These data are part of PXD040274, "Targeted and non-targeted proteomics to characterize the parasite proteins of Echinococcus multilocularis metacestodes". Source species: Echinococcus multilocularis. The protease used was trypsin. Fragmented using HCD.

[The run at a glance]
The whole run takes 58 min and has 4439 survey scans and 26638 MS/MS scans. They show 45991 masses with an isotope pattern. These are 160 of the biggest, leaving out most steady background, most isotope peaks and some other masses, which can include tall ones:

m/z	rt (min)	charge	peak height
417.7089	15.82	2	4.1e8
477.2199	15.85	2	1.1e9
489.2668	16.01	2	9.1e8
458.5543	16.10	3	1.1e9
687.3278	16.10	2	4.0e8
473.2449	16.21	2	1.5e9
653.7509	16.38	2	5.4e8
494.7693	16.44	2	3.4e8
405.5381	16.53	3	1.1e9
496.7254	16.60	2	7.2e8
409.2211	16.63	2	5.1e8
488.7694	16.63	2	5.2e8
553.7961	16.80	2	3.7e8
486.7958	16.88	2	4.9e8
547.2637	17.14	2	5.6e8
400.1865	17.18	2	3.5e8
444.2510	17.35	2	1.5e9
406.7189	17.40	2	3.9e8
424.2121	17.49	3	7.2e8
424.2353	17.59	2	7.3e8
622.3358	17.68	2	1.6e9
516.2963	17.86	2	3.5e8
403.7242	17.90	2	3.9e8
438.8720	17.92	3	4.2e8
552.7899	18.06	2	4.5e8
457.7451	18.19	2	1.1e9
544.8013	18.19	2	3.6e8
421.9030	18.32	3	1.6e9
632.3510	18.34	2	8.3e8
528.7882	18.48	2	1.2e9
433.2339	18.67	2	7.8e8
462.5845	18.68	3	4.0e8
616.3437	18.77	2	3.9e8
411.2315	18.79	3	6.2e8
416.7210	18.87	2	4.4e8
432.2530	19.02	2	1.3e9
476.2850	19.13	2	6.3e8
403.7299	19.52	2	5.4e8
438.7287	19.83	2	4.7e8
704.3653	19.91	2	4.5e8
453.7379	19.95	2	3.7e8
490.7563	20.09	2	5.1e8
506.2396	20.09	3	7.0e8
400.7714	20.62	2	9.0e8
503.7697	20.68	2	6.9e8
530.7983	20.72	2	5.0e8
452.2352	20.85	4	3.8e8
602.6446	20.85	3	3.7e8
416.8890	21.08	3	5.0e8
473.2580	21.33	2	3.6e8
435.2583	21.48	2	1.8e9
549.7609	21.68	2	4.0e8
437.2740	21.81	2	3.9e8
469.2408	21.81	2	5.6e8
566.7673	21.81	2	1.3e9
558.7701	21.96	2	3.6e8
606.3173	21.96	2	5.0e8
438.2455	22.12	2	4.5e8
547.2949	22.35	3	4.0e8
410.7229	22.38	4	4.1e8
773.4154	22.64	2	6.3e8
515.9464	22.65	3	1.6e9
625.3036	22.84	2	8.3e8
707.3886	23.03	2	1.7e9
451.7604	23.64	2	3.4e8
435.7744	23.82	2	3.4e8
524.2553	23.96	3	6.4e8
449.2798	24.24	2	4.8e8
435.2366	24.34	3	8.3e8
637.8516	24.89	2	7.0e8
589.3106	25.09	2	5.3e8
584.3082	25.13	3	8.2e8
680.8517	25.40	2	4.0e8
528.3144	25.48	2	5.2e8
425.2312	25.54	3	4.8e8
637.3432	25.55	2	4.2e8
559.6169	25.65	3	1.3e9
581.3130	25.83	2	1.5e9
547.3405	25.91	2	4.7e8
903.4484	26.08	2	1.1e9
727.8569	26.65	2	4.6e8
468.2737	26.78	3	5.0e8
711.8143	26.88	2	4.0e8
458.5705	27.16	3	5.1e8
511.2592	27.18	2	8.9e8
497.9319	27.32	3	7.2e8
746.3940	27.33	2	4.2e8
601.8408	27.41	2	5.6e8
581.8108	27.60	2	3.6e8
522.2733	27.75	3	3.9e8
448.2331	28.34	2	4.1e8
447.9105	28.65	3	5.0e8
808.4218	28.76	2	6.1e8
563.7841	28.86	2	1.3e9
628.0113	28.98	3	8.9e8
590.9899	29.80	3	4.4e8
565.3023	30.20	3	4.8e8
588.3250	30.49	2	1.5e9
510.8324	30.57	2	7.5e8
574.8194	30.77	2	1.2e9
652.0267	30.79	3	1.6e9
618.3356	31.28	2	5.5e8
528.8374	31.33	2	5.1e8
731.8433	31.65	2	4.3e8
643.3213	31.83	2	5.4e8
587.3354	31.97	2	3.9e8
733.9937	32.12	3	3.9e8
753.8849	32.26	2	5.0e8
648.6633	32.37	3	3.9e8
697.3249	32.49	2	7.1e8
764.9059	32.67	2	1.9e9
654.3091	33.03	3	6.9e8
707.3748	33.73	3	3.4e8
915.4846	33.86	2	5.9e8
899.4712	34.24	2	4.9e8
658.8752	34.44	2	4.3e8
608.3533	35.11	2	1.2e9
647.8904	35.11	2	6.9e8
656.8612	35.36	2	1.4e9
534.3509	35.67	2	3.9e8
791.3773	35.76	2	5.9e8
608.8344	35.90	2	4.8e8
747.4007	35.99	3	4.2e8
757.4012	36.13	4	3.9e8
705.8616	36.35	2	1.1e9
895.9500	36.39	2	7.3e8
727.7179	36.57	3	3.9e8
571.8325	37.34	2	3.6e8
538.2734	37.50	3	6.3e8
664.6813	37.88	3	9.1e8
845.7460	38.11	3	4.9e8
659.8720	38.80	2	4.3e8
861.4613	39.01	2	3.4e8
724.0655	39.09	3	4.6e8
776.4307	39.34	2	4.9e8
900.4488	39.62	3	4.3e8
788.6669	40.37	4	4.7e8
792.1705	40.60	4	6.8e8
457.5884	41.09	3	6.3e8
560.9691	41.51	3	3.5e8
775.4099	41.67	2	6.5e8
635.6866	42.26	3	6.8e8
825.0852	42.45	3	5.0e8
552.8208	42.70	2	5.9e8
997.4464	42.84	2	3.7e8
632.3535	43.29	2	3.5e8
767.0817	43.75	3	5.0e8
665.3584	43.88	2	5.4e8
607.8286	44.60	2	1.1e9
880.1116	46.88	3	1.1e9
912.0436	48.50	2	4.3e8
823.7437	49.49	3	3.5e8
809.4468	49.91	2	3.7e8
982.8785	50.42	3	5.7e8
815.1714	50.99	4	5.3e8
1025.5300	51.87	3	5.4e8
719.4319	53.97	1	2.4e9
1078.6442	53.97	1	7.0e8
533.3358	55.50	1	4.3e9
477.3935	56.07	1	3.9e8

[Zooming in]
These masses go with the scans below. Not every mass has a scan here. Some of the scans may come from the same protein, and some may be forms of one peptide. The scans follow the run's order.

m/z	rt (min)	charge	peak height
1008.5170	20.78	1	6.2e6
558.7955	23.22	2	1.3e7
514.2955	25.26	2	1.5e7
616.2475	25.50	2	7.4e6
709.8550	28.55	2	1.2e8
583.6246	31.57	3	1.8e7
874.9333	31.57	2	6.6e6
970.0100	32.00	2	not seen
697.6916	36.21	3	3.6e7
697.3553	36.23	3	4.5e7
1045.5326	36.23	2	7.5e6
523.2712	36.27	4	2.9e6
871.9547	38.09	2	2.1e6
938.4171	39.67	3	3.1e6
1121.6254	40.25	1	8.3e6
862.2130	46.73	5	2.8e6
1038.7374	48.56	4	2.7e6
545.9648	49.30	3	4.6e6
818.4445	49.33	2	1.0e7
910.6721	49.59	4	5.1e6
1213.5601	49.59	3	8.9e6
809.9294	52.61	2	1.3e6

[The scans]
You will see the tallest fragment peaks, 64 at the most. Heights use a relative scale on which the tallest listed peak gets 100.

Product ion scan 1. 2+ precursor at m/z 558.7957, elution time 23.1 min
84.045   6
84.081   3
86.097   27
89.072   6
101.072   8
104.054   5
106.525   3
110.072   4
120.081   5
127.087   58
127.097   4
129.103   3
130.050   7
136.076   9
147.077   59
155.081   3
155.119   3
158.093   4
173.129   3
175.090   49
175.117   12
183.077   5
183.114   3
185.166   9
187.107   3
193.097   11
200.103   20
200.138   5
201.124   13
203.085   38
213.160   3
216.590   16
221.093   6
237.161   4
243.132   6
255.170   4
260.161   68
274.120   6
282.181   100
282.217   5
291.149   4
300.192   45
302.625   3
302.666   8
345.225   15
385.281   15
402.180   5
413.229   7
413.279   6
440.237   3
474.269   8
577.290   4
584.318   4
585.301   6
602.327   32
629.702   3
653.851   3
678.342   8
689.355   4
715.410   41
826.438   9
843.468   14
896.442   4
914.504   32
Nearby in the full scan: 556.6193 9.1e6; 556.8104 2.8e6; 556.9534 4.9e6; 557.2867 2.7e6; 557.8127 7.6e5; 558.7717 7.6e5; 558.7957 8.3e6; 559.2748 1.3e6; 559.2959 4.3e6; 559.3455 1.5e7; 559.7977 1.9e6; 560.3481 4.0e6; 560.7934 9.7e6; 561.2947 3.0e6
First choice: AMAQIQEGLR, near certain
Source protein: Ubiquilin 1 (EmuJ_000262500, A0A087W2T2)
Matched peaks:
imm. E-H2O	84.05
imm. L/I	86.10
imm. Q	101.07
imm. M	104.05
y1-NH3	158.09
a2	175.09
y1	175.12
b2	203.09
b3	274.12
y3	345.23
b4	402.18
y7-H2O²⁺	413.23
y4	474.27
y5-H2O	584.32
y5-NH3	585.30
y5	602.33
y6	715.41
y7-NH3	826.44
y7	843.47
y8	914.50

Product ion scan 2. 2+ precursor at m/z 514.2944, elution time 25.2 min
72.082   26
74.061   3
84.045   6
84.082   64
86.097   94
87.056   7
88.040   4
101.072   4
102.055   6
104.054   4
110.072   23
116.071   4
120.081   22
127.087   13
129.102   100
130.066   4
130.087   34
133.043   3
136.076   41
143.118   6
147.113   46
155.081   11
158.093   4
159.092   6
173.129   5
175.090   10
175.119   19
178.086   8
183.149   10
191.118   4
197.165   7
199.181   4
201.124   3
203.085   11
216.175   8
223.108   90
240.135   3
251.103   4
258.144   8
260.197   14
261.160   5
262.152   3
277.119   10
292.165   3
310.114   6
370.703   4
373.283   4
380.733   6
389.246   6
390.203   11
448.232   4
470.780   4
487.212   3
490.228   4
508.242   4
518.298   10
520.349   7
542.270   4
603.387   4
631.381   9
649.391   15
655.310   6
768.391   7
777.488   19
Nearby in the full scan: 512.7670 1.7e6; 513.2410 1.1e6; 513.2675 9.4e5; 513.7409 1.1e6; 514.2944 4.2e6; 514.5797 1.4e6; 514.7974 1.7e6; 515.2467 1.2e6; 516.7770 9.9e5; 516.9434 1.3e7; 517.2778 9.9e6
First choice: SYKEFLIK, near certain
Source protein: Tegumental antigen (EmuJ_001001800, A0A068YBZ5)
Matched peaks:
imm. E-H2O	84.05
imm. K-NH3	84.08
imm. L/I	86.10
imm. E	102.06
imm. F	120.08
y1-H2O	129.10
y1-NH3	130.09
imm. Y	136.08
y1	147.11
a2	223.11
int. KE-H2O	240.14
b2	251.10
int. KE	258.14
y2	260.20
int. FL	261.16
int. EF	277.12
int. YK	292.17
y3	373.28
y6-NH3²⁺	380.73
y6²⁺	389.25
int. EFL	390.20
y7²⁺	470.78
b4-H2O	490.23
b4	508.24
int. KEFL	518.30
y4	520.35
y5-H2O	631.38
y5	649.39
b5	655.31
b6	768.39
y6	777.49

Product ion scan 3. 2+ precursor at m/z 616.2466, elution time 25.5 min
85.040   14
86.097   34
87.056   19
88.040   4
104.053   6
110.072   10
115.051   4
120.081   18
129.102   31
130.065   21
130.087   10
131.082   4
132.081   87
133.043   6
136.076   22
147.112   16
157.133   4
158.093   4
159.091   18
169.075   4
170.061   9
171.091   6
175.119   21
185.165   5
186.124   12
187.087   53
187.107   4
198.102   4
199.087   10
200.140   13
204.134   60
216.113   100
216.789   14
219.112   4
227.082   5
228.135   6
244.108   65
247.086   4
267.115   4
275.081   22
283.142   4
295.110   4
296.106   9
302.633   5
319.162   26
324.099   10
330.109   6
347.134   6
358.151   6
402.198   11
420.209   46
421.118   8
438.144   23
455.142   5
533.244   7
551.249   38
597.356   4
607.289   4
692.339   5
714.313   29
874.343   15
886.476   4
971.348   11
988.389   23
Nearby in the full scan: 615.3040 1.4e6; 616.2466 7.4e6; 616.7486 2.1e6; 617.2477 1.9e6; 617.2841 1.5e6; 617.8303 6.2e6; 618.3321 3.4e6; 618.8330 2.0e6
First choice: GWNC[Carbamidomethyl]YMTDGK, near certain
Source protein: Tegumental antigen (EmuJ_001001800, A0A068YBZ5)
Matched peaks:
imm. N	87.06
imm. D	88.04
imm. M	104.05
y1-H2O	129.10
y1-NH3	130.09
imm. C(cam)	133.04
imm. Y	136.08
y1	147.11
imm. W	159.09
y2-H2O	186.12
y2-NH3	187.11
y2	204.13
a2	216.11
b2	244.11
int. NC[Carbamidomethyl]-CO	247.09
int. YM-CO	267.12
int. NC[Carbamidomethyl]	275.08
int. YM	295.11
int. C[Carbamidomethyl]Y-CO	296.11
y3	319.16
int. C[Carbamidomethyl]Y	324.10
b3	358.15
y4-H2O	402.20
y4	420.21
int. NC[Carbamidomethyl]Y	438.14
int. C[Carbamidomethyl]YM	455.14
y5-H2O	533.24
y5	551.25
y6	714.31
y7	874.34
y8	988.39

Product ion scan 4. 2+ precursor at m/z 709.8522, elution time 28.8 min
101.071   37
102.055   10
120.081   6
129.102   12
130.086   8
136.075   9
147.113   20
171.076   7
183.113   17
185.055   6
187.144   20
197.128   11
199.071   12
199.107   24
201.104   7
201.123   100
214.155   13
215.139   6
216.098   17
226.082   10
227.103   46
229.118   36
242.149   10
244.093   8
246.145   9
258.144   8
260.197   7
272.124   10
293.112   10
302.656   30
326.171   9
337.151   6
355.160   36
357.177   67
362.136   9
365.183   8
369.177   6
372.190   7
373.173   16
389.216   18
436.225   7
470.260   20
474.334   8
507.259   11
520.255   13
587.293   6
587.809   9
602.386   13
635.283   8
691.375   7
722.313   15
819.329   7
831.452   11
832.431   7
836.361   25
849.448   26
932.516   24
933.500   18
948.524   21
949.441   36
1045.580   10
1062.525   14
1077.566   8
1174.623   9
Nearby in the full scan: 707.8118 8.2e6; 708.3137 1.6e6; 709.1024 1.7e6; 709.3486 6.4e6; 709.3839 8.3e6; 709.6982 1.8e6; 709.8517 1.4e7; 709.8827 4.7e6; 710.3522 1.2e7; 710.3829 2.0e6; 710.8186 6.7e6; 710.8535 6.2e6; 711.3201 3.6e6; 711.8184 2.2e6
First choice: DIQILNSDMNQK, near certain
Source protein: Tegumental antigen (EmuJ_001001800, A0A068YBZ5)
Matched peaks:
imm. Q	101.07
y1-H2O	129.10
y1-NH3	130.09
y1	147.11
a2	201.12
b2	229.12
y2-NH3	258.14
b3	357.18
y3-NH3	372.19
y3	389.22
b4	470.26
y4	520.26
y5	635.28
y6	722.31
y7-NH3	819.33
y7	836.36
y8	949.44
y9	1062.53
Likely co-fragmented peptide: NEPEVGTAIAASMK (2+, m/z 709.35): b2 244.09, y3 365.18, y4 436.23, y5 507.26, y9 849.45, y10 948.52, y11 1077.57

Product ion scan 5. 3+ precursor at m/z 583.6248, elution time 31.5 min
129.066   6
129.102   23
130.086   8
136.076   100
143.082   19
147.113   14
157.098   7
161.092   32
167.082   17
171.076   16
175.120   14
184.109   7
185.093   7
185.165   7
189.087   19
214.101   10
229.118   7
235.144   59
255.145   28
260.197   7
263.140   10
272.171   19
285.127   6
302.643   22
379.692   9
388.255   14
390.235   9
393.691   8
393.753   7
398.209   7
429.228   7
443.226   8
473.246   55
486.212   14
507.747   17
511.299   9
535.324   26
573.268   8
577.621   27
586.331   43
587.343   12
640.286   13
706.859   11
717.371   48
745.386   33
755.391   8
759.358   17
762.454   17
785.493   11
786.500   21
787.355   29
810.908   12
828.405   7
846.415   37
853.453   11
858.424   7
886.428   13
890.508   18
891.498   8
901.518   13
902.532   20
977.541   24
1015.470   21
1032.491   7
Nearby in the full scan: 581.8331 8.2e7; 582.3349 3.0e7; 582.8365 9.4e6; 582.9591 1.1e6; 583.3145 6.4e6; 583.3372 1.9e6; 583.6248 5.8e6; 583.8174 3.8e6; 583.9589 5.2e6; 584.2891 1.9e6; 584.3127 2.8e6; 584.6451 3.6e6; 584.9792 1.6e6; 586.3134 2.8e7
First choice: QMSRPGFVEMLSNPR, near certain
Source protein: Ubiquilin 1 (EmuJ_000262500, A0A087W2T2)
Matched peaks:
y1	175.12
int. VE	229.12
y2-NH3	255.15
y2	272.17
b7-H2O²⁺	393.69
b8-H2O²⁺	443.23
y4	473.25
b4-NH3	486.21
b9-H2O²⁺	507.75
b10-H2O²⁺	573.27
precursor-H2O³⁺	577.62
y5	586.33
b6-NH3	640.29
y6	717.37
y13²⁺	745.39
b7-NH3	787.36
y14²⁺	810.91
y7-H2O	828.41
y7	846.42
b8-NH3	886.43
b9-NH3	1015.47
b9	1032.49
Likely co-fragmented peptide: TSSGANIFGALK (2+, m/z 583.32): y1 147.11, b2 189.09, y2 260.20, y4 388.26, y5 535.32, y7 762.45, y9 890.51, y10 977.54

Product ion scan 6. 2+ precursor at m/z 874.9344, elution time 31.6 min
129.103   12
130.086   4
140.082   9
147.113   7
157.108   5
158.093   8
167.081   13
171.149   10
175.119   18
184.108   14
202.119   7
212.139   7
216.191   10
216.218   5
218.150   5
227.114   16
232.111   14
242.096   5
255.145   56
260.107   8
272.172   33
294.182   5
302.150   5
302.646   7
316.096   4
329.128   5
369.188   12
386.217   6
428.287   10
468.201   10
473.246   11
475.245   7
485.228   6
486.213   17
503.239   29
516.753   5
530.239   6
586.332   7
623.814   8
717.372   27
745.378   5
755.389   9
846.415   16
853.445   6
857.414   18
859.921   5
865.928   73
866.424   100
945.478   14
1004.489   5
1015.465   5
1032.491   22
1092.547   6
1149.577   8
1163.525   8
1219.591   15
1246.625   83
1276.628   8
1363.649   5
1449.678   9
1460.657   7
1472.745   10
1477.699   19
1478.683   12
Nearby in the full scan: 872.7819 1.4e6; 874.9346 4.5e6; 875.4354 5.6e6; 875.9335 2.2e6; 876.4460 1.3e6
Same neutral mass as scan 5, in a different charge state and at about the same time. Shared peaks include scan 5's b9, y1, y2, y4, y5, y6, y7 and y13²⁺.
First choice: QMSRPGFVEMLSNPR, near certain
Source protein: Ubiquilin 1 (EmuJ_000262500, A0A087W2T2)
Matched peaks:
y1-H2O	157.11
y1-NH3	158.09
y1	175.12
a2	232.11
b2-H2O	242.10
y2-NH3	255.15
b2	260.11
y2	272.17
int. PGF	302.15
b3-H2O	329.13
y3-NH3	369.19
y3	386.22
y4	473.25
a4	475.25
b4-H2O	485.23
b4-NH3	486.21
b4	503.24
b9²⁺	516.75
y5	586.33
y11²⁺	623.81
y6	717.37
y13²⁺	745.38
y7	846.42
precursor-H2O²⁺	865.93
precursor-NH3²⁺	866.42
y8	945.48
b9-NH3	1015.47
b9	1032.49
y9	1092.55
y10	1149.58
b10	1163.53
y11	1246.63
b11	1276.63
b12	1363.65
b13-NH3	1460.66
y13-NH3	1472.75
b13	1477.70

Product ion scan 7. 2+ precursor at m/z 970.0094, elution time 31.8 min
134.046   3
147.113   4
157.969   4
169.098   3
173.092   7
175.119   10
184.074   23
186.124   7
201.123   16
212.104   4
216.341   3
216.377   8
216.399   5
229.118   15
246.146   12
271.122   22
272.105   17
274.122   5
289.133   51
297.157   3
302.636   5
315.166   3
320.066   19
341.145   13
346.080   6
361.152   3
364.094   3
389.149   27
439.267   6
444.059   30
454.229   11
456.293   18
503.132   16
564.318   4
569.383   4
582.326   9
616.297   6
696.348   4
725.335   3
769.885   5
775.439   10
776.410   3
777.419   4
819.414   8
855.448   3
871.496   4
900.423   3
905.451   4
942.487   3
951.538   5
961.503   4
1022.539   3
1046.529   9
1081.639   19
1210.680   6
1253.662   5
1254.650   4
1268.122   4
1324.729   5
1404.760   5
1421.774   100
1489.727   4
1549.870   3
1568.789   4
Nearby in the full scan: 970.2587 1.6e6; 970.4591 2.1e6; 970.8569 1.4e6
First choice: DLC[Carbamidomethyl]KPNEIPSNTLPALR via the M+1 peak, near certain
Source protein: Tegumental antigen (EmuJ_001001800, A0A068YBZ5)
Matched peaks:
int. PA	169.10
y1	175.12
a2	201.12
int. PN	212.10
b2	229.12
int. LC[Carbamidomethyl]	274.12
int. C[Carbamidomethyl]K	289.13
int. PNE	341.15
a3	361.15
b3	389.15
y4-NH3	439.27
int. PNEI	454.23
y4	456.29
y5	569.38
y14²⁺	775.44
y15²⁺	855.45
y8	871.50
y10	1081.64
y11	1210.68
y12	1324.73
y13-NH3	1404.76
y13	1421.77
y14	1549.87

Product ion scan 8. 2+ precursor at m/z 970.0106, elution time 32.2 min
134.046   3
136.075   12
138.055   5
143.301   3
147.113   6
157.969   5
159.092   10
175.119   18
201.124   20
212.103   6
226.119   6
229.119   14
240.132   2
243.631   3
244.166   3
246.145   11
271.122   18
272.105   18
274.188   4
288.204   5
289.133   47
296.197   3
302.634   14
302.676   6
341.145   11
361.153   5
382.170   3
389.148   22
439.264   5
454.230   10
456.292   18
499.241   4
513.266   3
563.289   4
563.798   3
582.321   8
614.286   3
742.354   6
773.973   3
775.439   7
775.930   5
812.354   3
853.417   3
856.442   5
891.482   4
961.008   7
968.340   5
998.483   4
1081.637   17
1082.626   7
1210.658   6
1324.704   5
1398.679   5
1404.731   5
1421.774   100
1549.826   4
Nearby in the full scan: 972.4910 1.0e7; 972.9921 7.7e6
First choice: DLC[Carbamidomethyl]KPNEIPSNTLPALR via the M+1 peak, near certain
Source protein: Tegumental antigen (EmuJ_001001800, A0A068YBZ5)
Matched peaks:
y1	175.12
a2	201.12
int. PN	212.10
b2	229.12
y2	288.20
int. C[Carbamidomethyl]K	289.13
int. PNE	341.15
a3	361.15
b3	389.15
y4-NH3	439.26
int. PNEI	454.23
y4	456.29
b4-H2O	499.24
int. PSNTL	513.27
y14²⁺	775.44
precursor-NH3²⁺	961.01
y10	1081.64
y12	1324.70
y13-NH3	1404.73
y13	1421.77

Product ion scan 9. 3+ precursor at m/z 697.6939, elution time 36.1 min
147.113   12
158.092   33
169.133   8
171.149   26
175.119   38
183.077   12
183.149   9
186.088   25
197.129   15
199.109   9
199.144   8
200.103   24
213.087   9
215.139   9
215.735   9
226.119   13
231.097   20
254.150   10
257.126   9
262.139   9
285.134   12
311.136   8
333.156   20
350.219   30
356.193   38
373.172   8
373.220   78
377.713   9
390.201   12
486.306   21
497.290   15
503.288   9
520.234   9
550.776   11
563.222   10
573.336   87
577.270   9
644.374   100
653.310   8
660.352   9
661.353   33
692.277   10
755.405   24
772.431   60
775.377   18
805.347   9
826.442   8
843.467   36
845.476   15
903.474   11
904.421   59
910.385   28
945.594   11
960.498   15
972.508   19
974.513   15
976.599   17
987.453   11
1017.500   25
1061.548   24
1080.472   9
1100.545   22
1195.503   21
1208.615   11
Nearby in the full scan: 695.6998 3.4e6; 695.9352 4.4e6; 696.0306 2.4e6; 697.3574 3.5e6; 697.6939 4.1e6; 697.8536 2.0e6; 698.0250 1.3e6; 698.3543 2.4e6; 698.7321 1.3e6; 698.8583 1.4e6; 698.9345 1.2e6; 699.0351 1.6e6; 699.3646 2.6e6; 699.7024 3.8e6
First choice: LVHFYDELTEAQASIPTR via the M+1 peak, near certain
Source protein: Tegumental antigen (EmuJ_001001800, A0A068YBZ5)
Matched peaks:
y1-NH3	158.09
y1	175.12
int. LT-H2O	197.13
int. PT	199.11
int. AQ	200.10
int. TE-H2O	213.09
int. LT	215.14
int. TE	231.10
int. HF	285.13
int. FY	311.14
b3	350.22
y3-NH3	356.19
y3	373.22
y7-H2O²⁺	377.71
y4	486.31
b4	497.29
b9-H2O²⁺	550.78
int. HFYD	563.22
y5	573.34
y6	644.37
b5	660.35
b5 isotope	661.35
y7-NH3	755.41
y7	772.43
b6	775.38
y8-NH3	826.44
y8	843.47
b7	904.42
y9	972.51
b8	1017.50
b9-H2O	1100.55

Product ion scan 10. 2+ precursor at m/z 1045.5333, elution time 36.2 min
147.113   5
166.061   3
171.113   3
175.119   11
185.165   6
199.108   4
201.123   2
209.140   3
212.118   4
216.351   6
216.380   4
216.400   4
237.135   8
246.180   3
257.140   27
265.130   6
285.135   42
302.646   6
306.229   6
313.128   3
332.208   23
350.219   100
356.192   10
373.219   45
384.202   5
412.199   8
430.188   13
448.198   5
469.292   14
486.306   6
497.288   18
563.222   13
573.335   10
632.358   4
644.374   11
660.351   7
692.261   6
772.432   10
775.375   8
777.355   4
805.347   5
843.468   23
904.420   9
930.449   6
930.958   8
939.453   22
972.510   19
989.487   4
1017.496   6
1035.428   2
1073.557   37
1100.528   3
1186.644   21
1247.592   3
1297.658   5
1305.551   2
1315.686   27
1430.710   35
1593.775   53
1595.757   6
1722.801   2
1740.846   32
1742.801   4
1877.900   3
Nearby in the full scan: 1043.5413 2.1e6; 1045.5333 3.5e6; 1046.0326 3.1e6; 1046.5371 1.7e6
First choice: LVHFYDELTEAQASIPTR, near certain
Source protein: Tegumental antigen (EmuJ_001001800, A0A068YBZ5)
Matched peaks:
int. PT-CO	171.11
y1	175.12
a2	185.17
int. PT	199.11
int. SI	201.12
int. VH-CO	209.14
int. VH	237.14
int. HF-CO	257.14
int. HF	285.14
b3-H2O	332.21
b3	350.22
y3-NH3	356.19
y3	373.22
int. VHF	384.20
int. HFY	448.20
a4	469.29
y4	486.31
b4	497.29
int. HFYD	563.22
y5	573.34
a5	632.36
y6	644.37
b5	660.35
y7	772.43
b6	775.38
y8	843.47
b7	904.42
y16-H2O²⁺	930.45
y16-H2O²⁺ isotope	930.96
y16²⁺	939.45
y9	972.51
b8	1017.50
y10	1073.56
y11	1186.64
b10	1247.59
y12	1315.69
y13	1430.71
y14	1593.78
y15	1740.85
y16	1877.90

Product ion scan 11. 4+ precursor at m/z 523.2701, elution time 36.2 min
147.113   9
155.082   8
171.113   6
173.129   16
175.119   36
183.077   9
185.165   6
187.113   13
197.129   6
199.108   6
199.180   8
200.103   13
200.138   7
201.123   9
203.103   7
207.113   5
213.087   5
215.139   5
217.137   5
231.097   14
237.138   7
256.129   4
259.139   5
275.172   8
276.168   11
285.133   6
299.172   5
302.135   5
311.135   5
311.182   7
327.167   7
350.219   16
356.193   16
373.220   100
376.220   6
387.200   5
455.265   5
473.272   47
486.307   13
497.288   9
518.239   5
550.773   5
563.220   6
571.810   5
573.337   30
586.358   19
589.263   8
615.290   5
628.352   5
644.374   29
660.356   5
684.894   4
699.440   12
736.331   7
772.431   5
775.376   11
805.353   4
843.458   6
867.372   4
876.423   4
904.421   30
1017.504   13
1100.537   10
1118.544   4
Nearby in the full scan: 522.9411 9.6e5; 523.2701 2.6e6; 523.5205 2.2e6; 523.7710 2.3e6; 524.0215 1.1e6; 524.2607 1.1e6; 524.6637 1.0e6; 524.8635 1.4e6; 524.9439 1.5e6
The same neutral mass as scan 10, at another charge and at about the same time. The peaks in common include that scan's b7, b8, y1, y3, y4, y5, y6 and y7.
First choice: LVHFYDELTEAQASIPTR, near certain
Source protein: Tegumental antigen (EmuJ_001001800, A0A068YBZ5)
Matched peaks:
int. PT-CO	171.11
int. SI-CO	173.13
y1	175.12
a2	185.17
y3²⁺	187.11
int. LT-H2O	197.13
int. PT	199.11
int. AQ	200.10
int. SI	201.12
int. TE-CO	203.10
int. TE-H2O	213.09
int. LT	215.14
int. TE	231.10
y2-NH3	259.14
y2	276.17
int. HF	285.13
int. TEA	302.14
b3	350.22
y3-NH3	356.19
y3	373.22
y4	486.31
b4	497.29
b9-H2O²⁺	550.77
y5	573.34
b10-H2O²⁺	615.29
y6	644.37
b5	660.36
y7	772.43
b6	775.38
a7	876.42
b7	904.42
b8	1017.50
b9-H2O	1100.54
b9	1118.54

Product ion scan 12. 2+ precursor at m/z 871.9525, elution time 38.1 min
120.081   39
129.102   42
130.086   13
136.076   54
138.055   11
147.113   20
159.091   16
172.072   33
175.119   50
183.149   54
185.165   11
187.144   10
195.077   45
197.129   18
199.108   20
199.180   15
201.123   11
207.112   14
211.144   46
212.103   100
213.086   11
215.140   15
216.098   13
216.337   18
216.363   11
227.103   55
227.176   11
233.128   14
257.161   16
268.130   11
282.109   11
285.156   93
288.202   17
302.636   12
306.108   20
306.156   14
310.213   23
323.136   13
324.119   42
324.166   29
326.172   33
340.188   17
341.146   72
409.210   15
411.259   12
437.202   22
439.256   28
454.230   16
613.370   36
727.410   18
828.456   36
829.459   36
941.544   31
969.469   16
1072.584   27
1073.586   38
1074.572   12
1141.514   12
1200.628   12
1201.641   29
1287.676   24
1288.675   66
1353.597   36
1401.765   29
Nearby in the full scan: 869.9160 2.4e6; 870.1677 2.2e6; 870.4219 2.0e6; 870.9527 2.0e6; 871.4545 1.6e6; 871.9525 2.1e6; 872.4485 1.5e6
First choice: NPELSQMLTNPEVLR via the M+2 peak, very likely / NPELSQ[Deamidated]MLTNPEVLR via the M+1 peak, long shot
Source protein: Ubiquilin 1 (EmuJ_000262500, A0A087W2T2)
Matched peaks for the first candidate:
y1	175.12
b2-NH3	195.08
b2	212.10
y2	288.20
b3-H2O	323.14
b3-NH3	324.12
int. PEV	326.17
int. PEL	340.19
b3	341.15
b4-NH3	437.20
int. PEVL	439.26
b4	454.23
y5	613.37
y6	727.41
y7	828.46
y7 isotope	829.46
y8	941.54
y9	1072.58
y9 isotope	1073.59
y11	1287.68
y11 isotope	1288.68

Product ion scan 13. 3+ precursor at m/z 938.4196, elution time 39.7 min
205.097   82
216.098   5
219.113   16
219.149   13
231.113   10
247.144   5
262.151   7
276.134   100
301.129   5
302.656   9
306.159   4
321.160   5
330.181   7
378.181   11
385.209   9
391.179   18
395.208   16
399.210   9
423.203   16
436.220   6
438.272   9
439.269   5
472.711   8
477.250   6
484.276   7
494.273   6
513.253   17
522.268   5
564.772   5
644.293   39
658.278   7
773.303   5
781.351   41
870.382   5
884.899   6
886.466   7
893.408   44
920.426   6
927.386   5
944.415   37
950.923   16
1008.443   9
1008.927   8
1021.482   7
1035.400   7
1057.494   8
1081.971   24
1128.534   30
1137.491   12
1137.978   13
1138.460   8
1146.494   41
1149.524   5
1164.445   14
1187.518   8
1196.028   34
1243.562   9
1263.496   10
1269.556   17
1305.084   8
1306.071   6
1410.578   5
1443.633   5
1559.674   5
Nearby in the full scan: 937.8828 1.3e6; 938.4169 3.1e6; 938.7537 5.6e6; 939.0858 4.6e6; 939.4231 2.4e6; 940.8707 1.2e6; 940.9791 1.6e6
First choice: FFSSGDTSPSSFASMQQTMQQQVMR, toss-up
Source protein: Ubiquilin 1 (EmuJ_000262500, A0A087W2T2), if the peptide is right
Matched peaks:
y2	306.16
y6²⁺	395.21
y7	920.43
y16²⁺	944.42
y8	1021.48
y9	1149.52

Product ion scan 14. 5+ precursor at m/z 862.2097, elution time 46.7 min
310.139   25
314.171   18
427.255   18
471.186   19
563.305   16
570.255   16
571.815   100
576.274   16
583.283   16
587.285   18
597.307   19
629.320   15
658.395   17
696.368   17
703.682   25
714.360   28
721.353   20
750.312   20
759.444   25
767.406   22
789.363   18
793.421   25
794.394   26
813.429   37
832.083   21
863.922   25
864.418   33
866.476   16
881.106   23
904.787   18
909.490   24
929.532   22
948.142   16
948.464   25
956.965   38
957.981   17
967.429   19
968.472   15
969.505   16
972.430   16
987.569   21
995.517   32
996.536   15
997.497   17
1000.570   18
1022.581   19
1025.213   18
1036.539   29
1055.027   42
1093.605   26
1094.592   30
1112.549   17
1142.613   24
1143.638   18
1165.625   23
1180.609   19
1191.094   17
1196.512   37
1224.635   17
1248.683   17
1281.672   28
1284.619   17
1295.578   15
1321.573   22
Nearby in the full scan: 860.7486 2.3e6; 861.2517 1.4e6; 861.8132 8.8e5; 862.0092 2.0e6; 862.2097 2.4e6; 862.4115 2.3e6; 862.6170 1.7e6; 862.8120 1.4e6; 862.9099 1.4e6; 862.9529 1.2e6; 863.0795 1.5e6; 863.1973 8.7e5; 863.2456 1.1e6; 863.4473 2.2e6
First choice: QMLDVMASNPETFEAFLSAN[Deamidated]PVWSSASHDPAMRENLRR via the M+1 peak, long shot / QMLDVMASNPETFEAFLSANPVWSSASHDPAMRENLRR via the M+2 peak, long shot / QMLDVMASN[Deamidated]PETFEAFLSANPVWSSASHDPAMRENLRR via the M+1 peak, long shot
Source protein: Ubiquilin 1 (EmuJ_000262500, A0A087W2T2), if the peptide is right
Matched peaks for the first candidate:
b4-NH3	471.19
y9-NH3²⁺	563.31
b5-NH3	570.26
y9²⁺	571.82
y15³⁺	576.27
b5	587.29
y10²⁺	629.32
y18³⁺	703.68
b7	789.36
y15²⁺	863.92
y15²⁺ isotope	864.42
y25³⁺	948.14
y16-NH3²⁺	948.46
y16²⁺	956.97
b9-H2O	972.43
y17-H2O²⁺	997.50
y18²⁺	1055.03
y19²⁺	1112.55
y9	1142.61

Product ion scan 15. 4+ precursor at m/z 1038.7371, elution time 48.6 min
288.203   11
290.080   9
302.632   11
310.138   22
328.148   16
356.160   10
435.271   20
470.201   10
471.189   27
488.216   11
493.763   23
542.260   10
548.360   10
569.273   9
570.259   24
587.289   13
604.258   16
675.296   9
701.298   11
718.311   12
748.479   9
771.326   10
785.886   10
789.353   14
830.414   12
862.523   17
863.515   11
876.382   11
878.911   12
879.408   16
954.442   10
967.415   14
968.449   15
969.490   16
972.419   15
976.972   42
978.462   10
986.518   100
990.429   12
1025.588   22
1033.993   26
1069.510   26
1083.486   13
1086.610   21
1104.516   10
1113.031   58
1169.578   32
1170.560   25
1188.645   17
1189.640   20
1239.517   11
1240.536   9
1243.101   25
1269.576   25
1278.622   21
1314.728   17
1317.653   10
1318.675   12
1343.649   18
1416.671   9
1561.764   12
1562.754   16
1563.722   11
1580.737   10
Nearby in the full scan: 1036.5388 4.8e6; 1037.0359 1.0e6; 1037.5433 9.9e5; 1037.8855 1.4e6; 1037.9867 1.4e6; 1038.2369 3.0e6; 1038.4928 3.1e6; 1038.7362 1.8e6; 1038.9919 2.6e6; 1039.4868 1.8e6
First choice: QMLDVMASNPETFEAFLSANPVWSSASHDPAMRENLR via the M+3 peak, very likely / QMLDVMASN[Deamidated]PETFEAFLSANPVWSSASHDPAMRENLR via the M+2 peak, long shot
Source protein: Ubiquilin 1 (EmuJ_000262500, A0A087W2T2)
Matched peaks for the first candidate:
y2	288.20
int. PET-H2O	310.14
int. PET	328.15
b3-NH3	356.16
b4-H2O	470.20
b4-NH3	471.19
b4	488.22
y8²⁺	493.76
b5-H2O	569.27
b5-NH3	570.26
b5	587.29
int. PETFE	604.26
int. PETFEA	675.30
b6-NH3	701.30
b7	789.35
y15²⁺	878.91
y15²⁺ isotope	879.41
y17-NH3²⁺	968.45
y8-NH3	969.49
b9-H2O	972.42
y17²⁺	976.97
y26³⁺	978.46
y8	986.52
b9	990.43
y18²⁺	1033.99
y19²⁺	1069.51
y20-NH3²⁺	1104.52
y20²⁺	1113.03
y21²⁺	1169.58
y22²⁺	1243.10
y23²⁺	1278.62
y25²⁺	1416.67

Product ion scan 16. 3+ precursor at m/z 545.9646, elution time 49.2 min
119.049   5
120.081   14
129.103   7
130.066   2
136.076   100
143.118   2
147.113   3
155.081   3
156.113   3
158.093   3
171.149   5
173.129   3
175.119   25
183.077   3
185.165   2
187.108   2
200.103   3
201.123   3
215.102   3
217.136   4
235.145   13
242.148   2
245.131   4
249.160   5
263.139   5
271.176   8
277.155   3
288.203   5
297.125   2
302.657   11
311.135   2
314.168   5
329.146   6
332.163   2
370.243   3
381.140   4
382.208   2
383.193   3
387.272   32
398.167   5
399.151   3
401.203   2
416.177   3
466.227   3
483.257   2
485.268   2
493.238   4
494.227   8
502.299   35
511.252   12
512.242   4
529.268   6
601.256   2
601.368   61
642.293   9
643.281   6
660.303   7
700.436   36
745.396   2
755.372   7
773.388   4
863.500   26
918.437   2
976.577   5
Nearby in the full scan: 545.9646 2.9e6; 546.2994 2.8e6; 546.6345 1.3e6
First choice: QAESIMLYVVDVIR, near certain
Source protein: Tegumental antigen (EmuJ_001001800, A0A068YBZ5)
Matched peaks:
imm. Y	136.08
y1-NH3	158.09
int. SI-CO	173.13
y1	175.12
b2-NH3	183.08
int. VD-CO	187.11
b2	200.10
int. SI	201.12
int. VD	215.10
int. IM-CO	217.14
int. YV-CO	235.15
int. IM	245.13
int. LY-CO	249.16
int. YV	263.14
y2-NH3	271.18
int. LY	277.16
y2	288.20
b3-H2O	311.14
b3	329.15
int. SIM	332.16
y3-NH3	370.24
y3	387.27
b4-H2O	398.17
b4-NH3	399.15
int. AESI	401.20
b4	416.18
y4-NH3	485.27
y4	502.30
b5-H2O	511.25
b5	529.27
y5	601.37
b6-H2O	642.29
b6-NH3	643.28
b6	660.30
y6	700.44
a7	745.40
b7-H2O	755.37
b7	773.39
y7	863.50
b8-H2O	918.44
y8	976.58

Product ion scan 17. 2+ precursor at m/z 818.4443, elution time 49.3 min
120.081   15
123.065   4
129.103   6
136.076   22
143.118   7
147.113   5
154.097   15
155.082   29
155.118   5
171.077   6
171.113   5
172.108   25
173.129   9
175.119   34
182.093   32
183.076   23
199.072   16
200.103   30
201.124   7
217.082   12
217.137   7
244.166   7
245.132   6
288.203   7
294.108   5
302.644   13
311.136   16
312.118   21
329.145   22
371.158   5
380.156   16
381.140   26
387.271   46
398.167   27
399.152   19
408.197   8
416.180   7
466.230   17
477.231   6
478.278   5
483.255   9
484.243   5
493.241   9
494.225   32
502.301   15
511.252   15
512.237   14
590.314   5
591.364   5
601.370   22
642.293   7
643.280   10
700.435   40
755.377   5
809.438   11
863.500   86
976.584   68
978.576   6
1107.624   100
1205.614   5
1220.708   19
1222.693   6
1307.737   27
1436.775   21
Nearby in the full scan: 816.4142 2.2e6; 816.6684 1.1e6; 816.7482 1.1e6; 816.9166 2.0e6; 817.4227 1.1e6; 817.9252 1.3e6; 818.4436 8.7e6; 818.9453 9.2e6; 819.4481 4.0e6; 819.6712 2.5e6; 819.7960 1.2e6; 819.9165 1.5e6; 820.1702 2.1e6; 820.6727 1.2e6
The same neutral mass as scan 16, in a different charge state and at about the same time. The peaks in common include that scan's y1, y2, y3, y4, y5, y6, y7 and y8.
First choice: QAESIMLYVVDVIR, near certain
Source protein: Tegumental antigen (EmuJ_001001800, A0A068YBZ5)
Matched peaks:
imm. Y	136.08
a2	172.11
int. SI-CO	173.13
y1	175.12
b2-H2O	182.09
b2-NH3	183.08
int. ES-H2O	199.07
b2	200.10
int. SI	201.12
int. ES	217.08
int. IM-CO	217.14
int. IM	245.13
y2	288.20
b3-H2O	311.14
b3-NH3	312.12
b3	329.15
y3	387.27
b4-H2O	398.17
b4-NH3	399.15
int. MLY	408.20
b4	416.18
int. YVVD	477.23
y4	502.30
b5-H2O	511.25
b5-NH3	512.24
y5	601.37
b6-H2O	642.29
b6-NH3	643.28
y6	700.44
b7-H2O	755.38
precursor-H2O²⁺	809.44
y7	863.50
y8	976.58
y9	1107.62
y10	1220.71
y11	1307.74
y12	1436.78

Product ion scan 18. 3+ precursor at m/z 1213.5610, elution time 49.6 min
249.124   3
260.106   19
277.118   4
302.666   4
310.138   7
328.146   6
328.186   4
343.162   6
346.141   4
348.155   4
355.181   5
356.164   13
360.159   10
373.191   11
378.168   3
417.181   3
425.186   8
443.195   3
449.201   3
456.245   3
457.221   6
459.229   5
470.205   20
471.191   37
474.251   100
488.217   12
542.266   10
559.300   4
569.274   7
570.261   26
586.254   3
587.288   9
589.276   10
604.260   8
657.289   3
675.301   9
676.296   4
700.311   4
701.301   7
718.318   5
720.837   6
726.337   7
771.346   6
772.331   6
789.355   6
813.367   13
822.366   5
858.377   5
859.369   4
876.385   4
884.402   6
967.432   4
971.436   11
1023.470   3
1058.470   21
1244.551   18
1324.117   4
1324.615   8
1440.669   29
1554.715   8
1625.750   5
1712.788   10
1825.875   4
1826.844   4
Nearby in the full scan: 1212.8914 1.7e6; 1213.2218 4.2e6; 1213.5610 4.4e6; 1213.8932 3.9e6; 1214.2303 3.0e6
First choice: QMLDVMASNPETFEAFLSANPVWSSASHDPAMR via the M+2 peak, near certain
Source protein: Ubiquilin 1 (EmuJ_000262500, A0A087W2T2)
Matched peaks:
int. TF	249.12
b2	260.11
int. FE	277.12
int. LDV	328.19
int. DVM	346.14
int. FEA	348.16
b3-H2O	355.18
b3-NH3	356.16
int. MLD	360.16
b3	373.19
int. ETF	378.17
int. DVMA	417.18
int. TFEA	449.20
y4-NH3	457.22
int. MLDV	459.23
b4-H2O	470.21
b4-NH3	471.19
y4	474.25
b4	488.22
b5-H2O	569.27
b5-NH3	570.26
b5	587.29
y5	589.28
int. PETFE	604.26
int. PETFEA	675.30
b6-H2O	700.31
b6-NH3	701.30
y13²⁺	720.84
y6	726.34
b7-H2O	771.35
b7-NH3	772.33
y7	813.37
b8-H2O	858.38
b8-NH3	859.37
y8	884.40
y9	971.44
y10	1058.47
y11	1244.55
y24²⁺	1324.12
y24²⁺ isotope	1324.62
y13	1440.67
y14	1554.72
y15	1625.75
y16	1712.79
y17	1825.88

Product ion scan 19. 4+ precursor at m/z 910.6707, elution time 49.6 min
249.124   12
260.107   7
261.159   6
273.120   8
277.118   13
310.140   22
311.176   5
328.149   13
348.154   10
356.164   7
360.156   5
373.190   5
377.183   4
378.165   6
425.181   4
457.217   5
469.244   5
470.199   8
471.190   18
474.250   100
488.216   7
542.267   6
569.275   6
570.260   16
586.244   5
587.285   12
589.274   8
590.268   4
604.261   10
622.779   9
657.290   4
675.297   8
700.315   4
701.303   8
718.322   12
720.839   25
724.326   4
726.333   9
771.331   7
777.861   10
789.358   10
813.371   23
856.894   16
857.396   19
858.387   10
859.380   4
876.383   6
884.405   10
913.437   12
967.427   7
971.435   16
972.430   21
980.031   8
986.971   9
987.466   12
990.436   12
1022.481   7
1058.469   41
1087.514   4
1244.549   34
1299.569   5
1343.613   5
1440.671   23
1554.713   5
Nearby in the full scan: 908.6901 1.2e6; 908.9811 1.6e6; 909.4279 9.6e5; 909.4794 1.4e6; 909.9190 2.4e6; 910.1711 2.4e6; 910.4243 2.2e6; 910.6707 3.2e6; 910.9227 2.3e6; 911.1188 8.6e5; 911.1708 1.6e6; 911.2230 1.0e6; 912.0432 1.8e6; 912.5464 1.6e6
First choice: QMLDVMASNPETFEAFLSANPVWSSASHDPAMR via the M+3 peak, near certain
Source protein: Ubiquilin 1 (EmuJ_000262500, A0A087W2T2)
Matched peaks:
int. TF	249.12
b2	260.11
int. FL	261.16
int. ASN	273.12
int. FE	277.12
int. PET-H2O	310.14
int. PET	328.15
int. FEA	348.15
b3-NH3	356.16
int. MLD	360.16
b3	373.19
int. ETF	378.17
y4-NH3	457.22
b4-NH3	471.19
y4	474.25
b4	488.22
b5-H2O	569.28
b5-NH3	570.26
b5	587.29
y5	589.27
int. PETFE	604.26
y11²⁺	622.78
int. PETFEA	675.30
b6-H2O	700.32
b6-NH3	701.30
b6	718.32
y13²⁺	720.84
y6	726.33
y14²⁺	777.86
b7	789.36
y7	813.37
y16²⁺	856.89
y16²⁺ isotope	857.40
b8-H2O	858.39
b8-NH3	859.38
y8	884.41
y17²⁺	913.44
y9	971.44
b9-H2O	972.43
y18²⁺	986.97
y18²⁺ isotope	987.47
b9	990.44
y19²⁺	1022.48
y10	1058.47
y11	1244.55
b12-H2O	1299.57
y12	1343.61
y13	1440.67
y14	1554.71

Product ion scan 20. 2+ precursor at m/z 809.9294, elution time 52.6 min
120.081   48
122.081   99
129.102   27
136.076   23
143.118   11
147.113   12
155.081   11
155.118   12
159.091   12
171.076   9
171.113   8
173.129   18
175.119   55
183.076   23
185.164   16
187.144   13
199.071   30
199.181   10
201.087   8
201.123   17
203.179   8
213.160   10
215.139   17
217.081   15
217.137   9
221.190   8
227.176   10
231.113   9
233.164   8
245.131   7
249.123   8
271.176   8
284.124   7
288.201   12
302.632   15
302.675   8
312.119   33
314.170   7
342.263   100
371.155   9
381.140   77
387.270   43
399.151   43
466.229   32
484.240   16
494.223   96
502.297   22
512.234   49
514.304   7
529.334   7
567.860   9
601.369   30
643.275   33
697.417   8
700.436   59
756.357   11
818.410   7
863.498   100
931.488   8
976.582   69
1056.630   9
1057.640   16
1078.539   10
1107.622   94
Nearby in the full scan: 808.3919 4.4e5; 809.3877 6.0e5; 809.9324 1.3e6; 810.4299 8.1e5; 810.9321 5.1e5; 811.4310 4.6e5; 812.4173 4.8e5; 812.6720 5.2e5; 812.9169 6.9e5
Compared with scan 16, the neutral mass is about 17.03 Da lighter. The peaks in common include scan 16's y1, y2, y3, y4, y5, y6, y7 and y8. Shifted by that mass: scan 16's b2 to 183.08, b3 to 312.12, b4 to 399.15, b5 to 512.23, b6 to 643.28.
First choice: [Gln->pyro-Glu]-QAESIMLYVVDVIR, near certain
Source protein: Tegumental antigen (EmuJ_001001800, A0A068YBZ5)
Matched peaks:
imm. Y	136.08
a2	155.08
int. SI-CO	173.13
y1	175.12
b2	183.08
int. VI-CO	185.16
int. ES-H2O	199.07
int. AE	201.09
int. SI	201.12
int. VI	213.16
int. ES	217.08
int. IM-CO	217.14
int. IM	245.13
y2-NH3	271.18
a3	284.12
y2	288.20
b3	312.12
int. VVD	314.17
a4	371.16
b4-H2O	381.14
y3	387.27
b4	399.15
a5	484.24
b5-H2O	494.22
y4	502.30
b5	512.23
y5	601.37
b6	643.28
y6	700.44
b7	756.36
y7	863.50
y8	976.58
y9	1107.62

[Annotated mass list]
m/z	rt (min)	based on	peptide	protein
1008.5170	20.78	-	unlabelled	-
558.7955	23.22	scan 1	AMAQIQEGLR	Ubiquilin 1 (A0A087W2T2)
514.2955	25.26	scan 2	SYKEFLIK	Tegumental antigen (A0A068YBZ5)
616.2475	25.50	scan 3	GWNC[Carbamidomethyl]YMTDGK	Tegumental antigen (A0A068YBZ5)
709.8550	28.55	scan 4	DIQILNSDMNQK	Tegumental antigen (A0A068YBZ5)
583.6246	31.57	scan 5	QMSRPGFVEMLSNPR	Ubiquilin 1 (A0A087W2T2)
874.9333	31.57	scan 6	QMSRPGFVEMLSNPR	Ubiquilin 1 (A0A087W2T2)
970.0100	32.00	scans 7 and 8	DLC[Carbamidomethyl]KPNEIPSNTLPALR via the M+1 peak	Tegumental antigen (A0A068YBZ5)
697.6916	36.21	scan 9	LVHFYDELTEAQASIPTR via the M+1 peak	Tegumental antigen (A0A068YBZ5)
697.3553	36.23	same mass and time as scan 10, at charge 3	LVHFYDELTEAQASIPTR	Tegumental antigen (A0A068YBZ5)
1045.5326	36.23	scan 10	LVHFYDELTEAQASIPTR	Tegumental antigen (A0A068YBZ5)
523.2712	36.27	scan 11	LVHFYDELTEAQASIPTR	Tegumental antigen (A0A068YBZ5)
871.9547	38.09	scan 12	NPELSQMLTNPEVLR via the M+2 peak	Ubiquilin 1 (A0A087W2T2)
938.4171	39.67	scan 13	FFSSGDTSPSSFASMQQTMQQQVMR (uncertain)	Ubiquilin 1 (A0A087W2T2), if the peptide is right
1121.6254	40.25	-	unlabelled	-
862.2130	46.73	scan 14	QMLDVMASNPETFEAFLSAN[Deamidated]PVWSSASHDPAMRENLRR via the M+1 peak (only a guess)	Ubiquilin 1 (A0A087W2T2), if the peptide is right
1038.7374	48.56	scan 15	QMLDVMASNPETFEAFLSANPVWSSASHDPAMRENLR via the M+3 peak	Ubiquilin 1 (A0A087W2T2)
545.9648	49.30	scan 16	QAESIMLYVVDVIR	Tegumental antigen (A0A068YBZ5)
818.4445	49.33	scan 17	QAESIMLYVVDVIR	Tegumental antigen (A0A068YBZ5)
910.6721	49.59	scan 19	QMLDVMASNPETFEAFLSANPVWSSASHDPAMR via the M+3 peak	Ubiquilin 1 (A0A087W2T2)
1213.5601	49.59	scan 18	QMLDVMASNPETFEAFLSANPVWSSASHDPAMR via the M+2 peak	Ubiquilin 1 (A0A087W2T2)
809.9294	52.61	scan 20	[Gln->pyro-Glu]-QAESIMLYVVDVIR	Tegumental antigen (A0A068YBZ5)

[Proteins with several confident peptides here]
- Scans 1, 5, 6, 12, 15, 18 and 19: 5 peptides of Ubiquilin 1 (EmuJ_000262500, A0A087W2T2). These scans cover residues 182-196, 340-376, 385-399 and 403-412 of its 548 residues. Scans 13 and 14 may belong here too.
- Scans 2, 3, 4, 7, 8, 9, 10, 11, 16, 17 and 20: 6 peptides of Tegumental antigen (EmuJ_001001800, A0A068YBZ5). These scans cover residues 10-35, 61-103 and 126-135 of its 168 residues.